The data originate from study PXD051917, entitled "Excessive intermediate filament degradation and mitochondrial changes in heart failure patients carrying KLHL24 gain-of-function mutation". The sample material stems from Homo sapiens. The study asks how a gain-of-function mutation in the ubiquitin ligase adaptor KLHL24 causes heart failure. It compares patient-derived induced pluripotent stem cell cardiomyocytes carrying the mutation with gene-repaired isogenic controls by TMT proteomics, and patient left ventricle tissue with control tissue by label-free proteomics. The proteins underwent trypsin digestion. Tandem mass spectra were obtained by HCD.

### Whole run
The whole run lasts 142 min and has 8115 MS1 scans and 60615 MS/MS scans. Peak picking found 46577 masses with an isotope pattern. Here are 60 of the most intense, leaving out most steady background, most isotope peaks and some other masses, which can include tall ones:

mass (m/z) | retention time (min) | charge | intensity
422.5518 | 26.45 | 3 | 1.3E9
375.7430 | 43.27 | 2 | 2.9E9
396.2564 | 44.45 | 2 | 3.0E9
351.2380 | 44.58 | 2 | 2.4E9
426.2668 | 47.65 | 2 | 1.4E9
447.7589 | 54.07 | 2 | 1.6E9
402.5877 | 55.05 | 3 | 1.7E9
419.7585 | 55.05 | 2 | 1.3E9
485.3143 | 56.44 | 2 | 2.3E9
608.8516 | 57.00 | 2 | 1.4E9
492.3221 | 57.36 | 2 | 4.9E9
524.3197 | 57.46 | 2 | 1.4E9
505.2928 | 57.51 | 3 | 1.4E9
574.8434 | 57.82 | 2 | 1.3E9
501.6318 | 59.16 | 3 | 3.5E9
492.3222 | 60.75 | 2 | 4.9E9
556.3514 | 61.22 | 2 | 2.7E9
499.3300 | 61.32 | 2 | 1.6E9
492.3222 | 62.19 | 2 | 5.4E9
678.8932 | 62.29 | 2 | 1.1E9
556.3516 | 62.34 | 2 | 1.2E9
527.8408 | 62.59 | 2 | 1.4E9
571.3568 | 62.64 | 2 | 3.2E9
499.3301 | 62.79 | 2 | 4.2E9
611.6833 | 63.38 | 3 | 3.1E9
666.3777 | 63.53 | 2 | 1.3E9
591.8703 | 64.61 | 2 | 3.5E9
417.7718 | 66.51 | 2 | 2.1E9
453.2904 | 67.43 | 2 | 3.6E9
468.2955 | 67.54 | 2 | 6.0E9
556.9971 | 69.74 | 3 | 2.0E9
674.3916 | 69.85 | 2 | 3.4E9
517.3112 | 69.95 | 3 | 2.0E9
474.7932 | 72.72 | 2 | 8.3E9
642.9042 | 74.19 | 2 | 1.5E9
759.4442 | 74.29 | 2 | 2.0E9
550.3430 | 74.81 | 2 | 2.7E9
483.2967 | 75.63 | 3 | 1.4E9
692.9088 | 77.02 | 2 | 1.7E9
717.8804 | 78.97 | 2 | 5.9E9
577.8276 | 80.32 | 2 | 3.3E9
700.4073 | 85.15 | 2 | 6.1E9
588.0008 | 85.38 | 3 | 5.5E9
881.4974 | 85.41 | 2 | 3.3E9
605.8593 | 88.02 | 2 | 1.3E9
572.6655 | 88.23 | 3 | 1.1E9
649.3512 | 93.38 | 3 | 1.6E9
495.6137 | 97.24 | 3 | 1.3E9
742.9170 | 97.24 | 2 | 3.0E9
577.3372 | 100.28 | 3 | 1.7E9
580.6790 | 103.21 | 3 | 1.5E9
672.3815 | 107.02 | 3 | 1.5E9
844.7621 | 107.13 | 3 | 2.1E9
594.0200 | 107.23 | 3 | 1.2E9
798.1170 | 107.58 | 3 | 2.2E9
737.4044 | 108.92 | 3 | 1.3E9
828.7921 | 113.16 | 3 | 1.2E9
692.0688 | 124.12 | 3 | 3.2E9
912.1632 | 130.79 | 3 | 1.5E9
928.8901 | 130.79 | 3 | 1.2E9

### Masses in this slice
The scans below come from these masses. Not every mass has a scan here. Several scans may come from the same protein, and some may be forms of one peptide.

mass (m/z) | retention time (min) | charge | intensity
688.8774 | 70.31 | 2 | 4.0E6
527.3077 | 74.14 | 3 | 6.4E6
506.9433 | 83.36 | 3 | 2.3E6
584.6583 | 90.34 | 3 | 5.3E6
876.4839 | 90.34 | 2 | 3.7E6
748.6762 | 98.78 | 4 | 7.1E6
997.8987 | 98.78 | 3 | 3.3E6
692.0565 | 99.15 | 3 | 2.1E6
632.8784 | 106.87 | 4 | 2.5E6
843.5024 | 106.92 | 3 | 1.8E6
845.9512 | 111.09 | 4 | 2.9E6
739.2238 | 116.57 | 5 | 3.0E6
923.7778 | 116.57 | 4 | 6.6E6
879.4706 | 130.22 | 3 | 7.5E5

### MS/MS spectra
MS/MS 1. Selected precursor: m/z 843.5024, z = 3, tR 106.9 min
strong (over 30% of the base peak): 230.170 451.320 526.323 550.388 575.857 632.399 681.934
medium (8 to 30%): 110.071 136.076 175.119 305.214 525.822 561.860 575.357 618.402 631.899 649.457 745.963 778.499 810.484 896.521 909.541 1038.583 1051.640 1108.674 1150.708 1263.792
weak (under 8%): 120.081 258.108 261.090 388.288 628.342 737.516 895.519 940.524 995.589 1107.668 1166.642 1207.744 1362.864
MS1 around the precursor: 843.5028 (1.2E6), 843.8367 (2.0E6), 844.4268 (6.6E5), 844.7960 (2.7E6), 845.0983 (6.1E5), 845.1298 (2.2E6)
Best candidate: (tmtpro)-K(tmtpro)AQDVLVQEMEVVK(tmtpro)
Posterior probability: 99%
Protein: Cell division cycle 5-like protein (CDC5L, Q99459)
Identified fragments: 451.320 is y1+; 550.388 is y2+; 649.457 is y3+; 778.499 is y4+; 909.541 is y5+; 1038.583 is y6+; 1166.642 is y7+; 737.516 is b1+; 1051.640 is b4+; 526.323 is b4++; 1150.708 is b5+; 575.857 is b5++; 1263.792 is b6+; 632.399 is b6++; 1362.864 is b7+; 681.934 is b7++; 745.963 is b8++; 810.484 is b9++; 940.524 is b11++; 258.108 is internal QE; 261.090 is internal EM; 305.214 is intact tag

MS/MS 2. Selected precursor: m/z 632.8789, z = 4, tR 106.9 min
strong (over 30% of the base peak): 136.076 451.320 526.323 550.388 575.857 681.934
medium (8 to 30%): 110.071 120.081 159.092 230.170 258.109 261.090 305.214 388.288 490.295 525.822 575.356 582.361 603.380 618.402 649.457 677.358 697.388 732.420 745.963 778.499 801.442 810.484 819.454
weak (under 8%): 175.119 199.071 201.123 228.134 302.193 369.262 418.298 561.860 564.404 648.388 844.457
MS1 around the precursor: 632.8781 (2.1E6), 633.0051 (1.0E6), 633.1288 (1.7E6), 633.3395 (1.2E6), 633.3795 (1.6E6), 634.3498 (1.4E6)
The same neutral mass as scan 1, at another charge and at about the same time. Recurring here: scan 1's b5++, b7++, b8++, b9++, y1+, y2+, y3+ and y4+.
Best candidate: (tmtpro)-K(tmtpro)AQDVLVQEMEVVK(tmtpro)
Posterior probability: 99%
Protein: Cell division cycle 5-like protein (CDC5L, Q99459)
Identified fragments: 451.320 is y1+; 550.388 is y2+; 649.457 is y3+; 778.499 is y4+; 369.262 is b1++; 526.323 is b4++; 575.857 is b5++; 681.934 is b7++; 745.963 is b8++; 810.484 is b9++; 228.134 is internal VQ; 258.109 is internal QE; 261.090 is internal EM; 305.214 is intact tag

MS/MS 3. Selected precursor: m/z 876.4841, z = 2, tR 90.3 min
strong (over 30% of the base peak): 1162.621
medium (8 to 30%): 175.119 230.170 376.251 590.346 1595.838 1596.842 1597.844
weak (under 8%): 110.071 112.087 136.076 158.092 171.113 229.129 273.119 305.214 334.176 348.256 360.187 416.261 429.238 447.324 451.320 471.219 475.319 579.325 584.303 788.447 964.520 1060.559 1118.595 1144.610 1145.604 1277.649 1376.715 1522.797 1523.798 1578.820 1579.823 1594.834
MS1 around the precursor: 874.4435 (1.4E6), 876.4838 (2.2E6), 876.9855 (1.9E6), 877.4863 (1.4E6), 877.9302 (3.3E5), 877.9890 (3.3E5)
Best candidate: (tmtpro)-AVDPTSGQLYGLAR
Posterior probability: 99%
Protein: Nuclear pore membrane glycoprotein 210 (NUP210, Q8TEM1)
Identified fragments: 175.119 is y1+; 416.261 is y4+; 579.325 is y5+; 964.520 is y9+; 1162.621 is y11+; 1277.649 is y12+; 1376.715 is y13+; 376.251 is b1+; 475.319 is b2+; 590.346 is b3+; 788.447 is b5+; 1060.559 is b8+; 158.092 is y1-NH3+; 229.129 is y2-NH3+; 1144.610 is y11-H2O+; 1145.604 is y11-NH3+; 348.256 is a1+; 447.324 is a2+; 171.113 is internal GL; 273.119 is internal SGQ; 334.176 is internal LYG; 471.219 is internal PTSGQ; 584.303 is internal PTSGQL; 112.087 is immonium R-NH3; 136.076 is immonium Y; 305.214 is intact tag

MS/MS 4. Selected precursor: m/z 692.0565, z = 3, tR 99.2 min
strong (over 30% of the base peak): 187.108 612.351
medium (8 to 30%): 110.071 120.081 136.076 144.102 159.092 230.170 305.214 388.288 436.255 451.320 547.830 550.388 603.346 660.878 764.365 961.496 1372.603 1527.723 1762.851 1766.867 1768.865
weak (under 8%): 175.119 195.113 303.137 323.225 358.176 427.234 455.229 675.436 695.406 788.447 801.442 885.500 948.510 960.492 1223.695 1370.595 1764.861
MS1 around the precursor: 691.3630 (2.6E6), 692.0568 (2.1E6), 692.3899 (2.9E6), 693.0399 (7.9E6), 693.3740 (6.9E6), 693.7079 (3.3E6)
Best candidate: (tmtpro)-MPEK(tmtpro)EPPPPYLPA
Posterior probability: 90%
Protein: Lysosomal-associated transmembrane protein 4A (LAPTM4A, Q15012)
Identified fragments: 187.108 is y2+; 436.255 is b1+; 547.830 is b4++; 1223.695 is b5+; 612.351 is b5++; 660.878 is b6++; 603.346 is b5-H2O++; 195.113 is internal PP; 358.176 is internal PPY; 455.229 is internal PPPY; 788.447 is internal PEK(tmtpro)E; 885.500 is internal PEK(tmtpro)EP; 136.076 is immonium Y; 305.214 is intact tag

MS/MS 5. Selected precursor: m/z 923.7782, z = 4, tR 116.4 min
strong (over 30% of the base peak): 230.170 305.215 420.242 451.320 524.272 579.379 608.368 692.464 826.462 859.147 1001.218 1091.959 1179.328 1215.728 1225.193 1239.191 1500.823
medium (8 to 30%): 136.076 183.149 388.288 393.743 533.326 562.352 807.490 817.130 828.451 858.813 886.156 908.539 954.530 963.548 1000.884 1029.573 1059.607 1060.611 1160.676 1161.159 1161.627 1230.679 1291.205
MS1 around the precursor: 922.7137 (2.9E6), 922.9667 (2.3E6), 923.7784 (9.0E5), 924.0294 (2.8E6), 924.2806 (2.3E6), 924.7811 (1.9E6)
Best candidate: (tmtpro)-DLPRPSEVNETILRPLNVEPPLTDLQK(tmtpro)
Posterior probability: 90%
Protein: Cell division cycle 5-like protein (CDC5L, Q99459)
Identified fragments: 451.320 is y1+; 579.379 is y2+; 692.464 is y3+; 807.490 is y4+; 908.539 is y5+; 1215.728 is y8+; 608.368 is y8++; 420.242 is b1+; 533.326 is b2+; 393.743 is b4++; 828.451 is b12++; 1239.191 is b19++; 826.462 is b19+++; 858.813 is b20+++; 1500.823 is b24++; 1000.884 is b24+++; 562.352 is y2-NH3+; 954.530 is b14-NH3++; 1059.607 is b16-NH3++; 1230.679 is b19-NH3++; 524.272 is internal PPLTD; 305.215 is intact tag; 859.147 is b20+++ isotope; 1001.218 is b24+++ isotope

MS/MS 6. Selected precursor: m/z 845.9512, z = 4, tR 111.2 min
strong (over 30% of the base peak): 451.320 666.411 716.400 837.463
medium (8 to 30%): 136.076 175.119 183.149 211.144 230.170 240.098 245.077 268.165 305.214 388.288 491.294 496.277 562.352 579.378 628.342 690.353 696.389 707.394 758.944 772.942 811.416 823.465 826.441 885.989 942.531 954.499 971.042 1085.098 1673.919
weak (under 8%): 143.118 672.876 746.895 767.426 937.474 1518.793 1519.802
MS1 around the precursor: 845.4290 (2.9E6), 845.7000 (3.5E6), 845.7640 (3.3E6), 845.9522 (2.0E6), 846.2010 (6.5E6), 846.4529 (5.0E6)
Best candidate: (tmtpro)-WLSTRPEVASIEPLGLDEQQC(cam)SQK(tmtpro) via the M+1 peak
Posterior probability: 99%
Protein: Nuclear pore membrane glycoprotein 210 (NUP210, Q8TEM1)
Identified fragments: 451.320 is y1+; 579.378 is y2+; 666.411 is y3+; 826.441 is y4+; 954.499 is y5+; 491.294 is b1+; 716.400 is b10++; 772.942 is b11++; 1673.919 is b12+; 837.463 is b12++; 885.989 is b13++; 942.531 is b14++; 971.042 is b15++; 1085.098 is b17++; 562.352 is y2-NH3+; 937.474 is y5-NH3+; 707.394 is b10-H2O++; 183.149 is internal PL-CO; 211.144 is internal PL; 245.077 is internal DE; 268.165 is internal PLG; 496.277 is internal PLGLD; 305.214 is intact tag

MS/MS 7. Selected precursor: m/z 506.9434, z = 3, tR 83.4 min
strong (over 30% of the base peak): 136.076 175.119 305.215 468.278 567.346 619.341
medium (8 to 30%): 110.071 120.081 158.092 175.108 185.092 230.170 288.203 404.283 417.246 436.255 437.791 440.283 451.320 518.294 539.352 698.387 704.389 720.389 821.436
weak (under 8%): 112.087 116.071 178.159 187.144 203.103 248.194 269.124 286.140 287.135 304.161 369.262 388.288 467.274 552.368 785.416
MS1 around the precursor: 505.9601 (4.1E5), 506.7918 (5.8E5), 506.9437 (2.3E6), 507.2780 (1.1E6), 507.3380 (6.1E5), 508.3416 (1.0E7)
Best candidate: (tmtpro)-YVMTTTTLER
Posterior probability: 99%
Protein: Eukaryotic translation initiation factor 2 subunit 1 (EIF2S1, P05198)
Identified fragments: 175.119 is y1+; 304.161 is y2+; 417.246 is y3+; 518.294 is y4+; 619.341 is y5+; 720.389 is y6+; 821.436 is y7+; 468.278 is b1+; 567.346 is b2+; 698.387 is b3+; 158.092 is y1-NH3+; 287.135 is y2-NH3+; 440.283 is a1+; 539.352 is a2+; 175.108 is internal TT-CO; 185.092 is internal TT-H2O; 203.103 is internal TT; 112.087 is immonium R-NH3; 136.076 is immonium Y; 305.215 is intact tag

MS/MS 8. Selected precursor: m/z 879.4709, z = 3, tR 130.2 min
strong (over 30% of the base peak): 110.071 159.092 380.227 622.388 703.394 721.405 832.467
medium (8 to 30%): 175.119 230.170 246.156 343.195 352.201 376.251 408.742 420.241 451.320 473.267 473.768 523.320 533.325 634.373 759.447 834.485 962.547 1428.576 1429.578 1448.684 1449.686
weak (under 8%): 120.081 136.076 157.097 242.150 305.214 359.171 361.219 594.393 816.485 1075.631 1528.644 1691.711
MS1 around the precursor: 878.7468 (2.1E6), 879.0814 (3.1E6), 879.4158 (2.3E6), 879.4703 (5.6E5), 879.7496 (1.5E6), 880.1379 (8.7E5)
Best candidate: (tmtpro)-DLTSIQLLPSGEMDPNFISVR
Posterior probability: 99%
Protein: Rab3 GTPase-activating protein non-catalytic subunit (RAB3GAP2, Q9H2M9)
Identified fragments: 175.119 is y1+; 361.219 is y3+; 832.467 is y7+; 1448.684 is y13+; 420.241 is b1+; 533.325 is b2+; 634.373 is b3+; 721.405 is b4+; 834.485 is b5+; 962.547 is b6+; 1075.631 is b7+; 703.394 is b4-H2O+; 816.485 is b5-H2O+; 242.150 is internal IQ; 359.171 is internal PNF; 120.081 is immonium F; 305.214 is intact tag; 1449.686 is y13+ isotope

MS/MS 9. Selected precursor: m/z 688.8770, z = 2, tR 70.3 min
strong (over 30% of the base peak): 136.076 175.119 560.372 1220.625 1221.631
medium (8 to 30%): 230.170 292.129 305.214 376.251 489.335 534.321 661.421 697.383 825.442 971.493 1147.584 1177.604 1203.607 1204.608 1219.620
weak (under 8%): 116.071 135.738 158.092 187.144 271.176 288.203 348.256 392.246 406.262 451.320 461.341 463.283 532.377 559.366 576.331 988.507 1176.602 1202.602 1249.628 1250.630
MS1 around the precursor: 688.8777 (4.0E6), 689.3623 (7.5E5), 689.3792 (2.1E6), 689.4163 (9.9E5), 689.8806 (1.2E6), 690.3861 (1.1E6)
Best candidate: (tmtpro)-TGAYQYTIR
Posterior probability: 99%
Protein: Nuclear pore membrane glycoprotein 210 (NUP210, Q8TEM1)
Identified fragments: 175.119 is y1+; 288.203 is y2+; 971.493 is y8+; 406.262 is b1+; 463.283 is b2+; 534.321 is b3+; 697.383 is b4+; 825.442 is b5+; 988.507 is b6+; 158.092 is y1-NH3+; 271.176 is y2-NH3+; 292.129 is internal GAY; 136.076 is immonium Y; 305.214 is intact tag

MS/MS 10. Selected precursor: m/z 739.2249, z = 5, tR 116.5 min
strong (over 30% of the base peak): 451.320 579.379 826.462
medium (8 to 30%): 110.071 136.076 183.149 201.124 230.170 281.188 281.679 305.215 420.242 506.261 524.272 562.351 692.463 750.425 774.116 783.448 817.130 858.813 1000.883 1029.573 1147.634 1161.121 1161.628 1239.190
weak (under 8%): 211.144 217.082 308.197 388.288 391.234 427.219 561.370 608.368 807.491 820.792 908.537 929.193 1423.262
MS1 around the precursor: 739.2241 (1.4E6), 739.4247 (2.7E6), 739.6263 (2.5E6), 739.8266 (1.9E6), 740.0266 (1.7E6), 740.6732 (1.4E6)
Same neutral mass as scan 5, at another charge and at about the same time. Shared peaks include that scan's b20+++, b24+++, y1+, y2+, y3+, y4+, y5+ and y8++.
Best candidate: (tmtpro)-DLPRPSEVNETILRPLNVEPPLTDLQK(tmtpro)
Posterior probability: 90%
Protein: Cell division cycle 5-like protein (CDC5L, Q99459)
Identified fragments: 451.320 is y1+; 579.379 is y2+; 692.463 is y3+; 807.491 is y4+; 908.537 is y5+; 608.368 is y8++; 420.242 is b1+; 750.425 is b17+++; 783.448 is b18+++; 1239.190 is b19++; 826.462 is b19+++; 858.813 is b20+++; 1000.883 is b24+++; 561.370 is y2-H2O+; 562.351 is y2-NH3+; 281.679 is y2-NH3++; 183.149 is internal LP-CO; 211.144 is internal LP; 217.082 is internal SE; 308.197 is internal PPL; 427.219 is internal PLTD; 524.272 is internal PPLTD; 305.215 is intact tag

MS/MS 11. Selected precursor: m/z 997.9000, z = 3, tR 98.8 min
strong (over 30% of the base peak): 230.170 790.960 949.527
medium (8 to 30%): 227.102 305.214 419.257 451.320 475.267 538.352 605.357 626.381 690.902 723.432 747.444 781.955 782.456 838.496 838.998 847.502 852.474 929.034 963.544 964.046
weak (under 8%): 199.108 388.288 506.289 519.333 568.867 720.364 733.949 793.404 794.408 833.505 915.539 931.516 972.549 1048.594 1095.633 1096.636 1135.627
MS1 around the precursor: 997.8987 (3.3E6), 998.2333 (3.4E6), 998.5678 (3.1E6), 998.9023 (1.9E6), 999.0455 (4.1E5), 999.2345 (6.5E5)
Best candidate: (tmtpro)-NSVK(tmtpro)VDELSLYSVPEGQSK(tmtpro)
Posterior probability: 99%
Protein: MICOS complex subunit MIC26 (APOO, Q9BUR5)
Identified fragments: 451.320 is y1+; 538.352 is y2+; 723.432 is y4+; 852.474 is y5+; 949.527 is y6+; 475.267 is y6++; 1048.594 is y7+; 1135.627 is y8+; 419.257 is b1+; 506.289 is b2+; 605.357 is b3+; 519.333 is b4++; 568.867 is b5++; 626.381 is b6++; 690.902 is b7++; 747.444 is b8++; 790.960 is b9++; 847.502 is b10++; 929.034 is b11++; 972.549 is b12++; 931.516 is y6-H2O+; 781.955 is b9-H2O++; 838.496 is b10-H2O++; 963.544 is b12-H2O++; 199.108 is internal PE-CO; 227.102 is internal PE; 305.214 is intact tag; 782.456 is b9-H2O++ isotope; 838.998 is b10-H2O++ isotope; 964.046 is b12-H2O++ isotope

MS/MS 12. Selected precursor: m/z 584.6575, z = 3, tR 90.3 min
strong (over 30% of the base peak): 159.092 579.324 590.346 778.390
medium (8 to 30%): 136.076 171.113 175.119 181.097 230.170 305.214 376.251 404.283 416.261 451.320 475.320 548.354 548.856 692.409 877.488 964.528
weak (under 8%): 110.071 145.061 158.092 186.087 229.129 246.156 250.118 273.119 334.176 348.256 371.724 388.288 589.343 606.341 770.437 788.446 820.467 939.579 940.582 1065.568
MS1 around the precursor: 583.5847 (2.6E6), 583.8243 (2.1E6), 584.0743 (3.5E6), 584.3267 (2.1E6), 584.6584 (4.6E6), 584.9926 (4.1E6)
The same neutral mass as scan 3, in a different charge state and at about the same time. Shared peaks include that scan's b1+, b2+, b3+, b5+, y1+, y4+, y5+ and y9+.
Best candidate: (tmtpro)-AVDPTSGQLYGLAR
Posterior probability: 99%
Protein: Nuclear pore membrane glycoprotein 210 (NUP210, Q8TEM1)
Identified fragments: 175.119 is y1+; 246.156 is y2+; 416.261 is y4+; 579.324 is y5+; 692.409 is y6+; 820.467 is y7+; 877.488 is y8+; 964.528 is y9+; 1065.568 is y10+; 376.251 is b1+; 475.320 is b2+; 590.346 is b3+; 788.446 is b5+; 158.092 is y1-NH3+; 229.129 is y2-NH3+; 770.437 is b5-H2O+; 348.256 is a1+; 145.061 is internal SG; 171.113 is internal GL; 186.087 is internal GQ; 273.119 is internal SGQ; 334.176 is internal LYG; 136.076 is immonium Y; 305.214 is intact tag

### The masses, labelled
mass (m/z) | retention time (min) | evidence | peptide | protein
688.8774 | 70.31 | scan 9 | (tmtpro)-TGAYQYTIR | NUP210
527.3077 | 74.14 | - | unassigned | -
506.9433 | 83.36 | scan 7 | (tmtpro)-YVMTTTTLER | EIF2S1
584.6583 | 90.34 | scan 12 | (tmtpro)-AVDPTSGQLYGLAR | NUP210
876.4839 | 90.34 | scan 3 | (tmtpro)-AVDPTSGQLYGLAR | NUP210
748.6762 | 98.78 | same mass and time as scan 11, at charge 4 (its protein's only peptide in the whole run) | (tmtpro)-NSVK(tmtpro)VDELSLYSVPEGQSK(tmtpro) | APOO (rests on one peptide)
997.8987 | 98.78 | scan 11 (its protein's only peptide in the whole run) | (tmtpro)-NSVK(tmtpro)VDELSLYSVPEGQSK(tmtpro) | APOO (rests on one peptide)
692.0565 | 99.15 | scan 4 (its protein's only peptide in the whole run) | (tmtpro)-MPEK(tmtpro)EPPPPYLPA | LAPTM4A (rests on one peptide)
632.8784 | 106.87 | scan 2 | (tmtpro)-K(tmtpro)AQDVLVQEMEVVK(tmtpro) | CDC5L
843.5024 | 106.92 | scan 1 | (tmtpro)-K(tmtpro)AQDVLVQEMEVVK(tmtpro) | CDC5L
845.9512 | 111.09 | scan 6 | (tmtpro)-WLSTRPEVASIEPLGLDEQQC(cam)SQK(tmtpro) via the M+1 peak | NUP210
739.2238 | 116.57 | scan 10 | (tmtpro)-DLPRPSEVNETILRPLNVEPPLTDLQK(tmtpro) | CDC5L
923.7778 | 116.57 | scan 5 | (tmtpro)-DLPRPSEVNETILRPLNVEPPLTDLQK(tmtpro) | CDC5L
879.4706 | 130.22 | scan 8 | (tmtpro)-DLTSIQLLPSGEMDPNFISVR | RAB3GAP2

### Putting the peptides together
- Scans 1, 2, 5 and 10: 2 peptides of Cell division cycle 5-like protein (CDC5L, Q99459). These scans cover residues 544-570 and 631-644 of its 802 residues.
- Scans 3, 6, 9 and 12: 3 peptides of Nuclear pore membrane glycoprotein 210 (NUP210, Q8TEM1). These scans cover residues 56-79, 469-477 and 1259-1272 of its 1887 residues.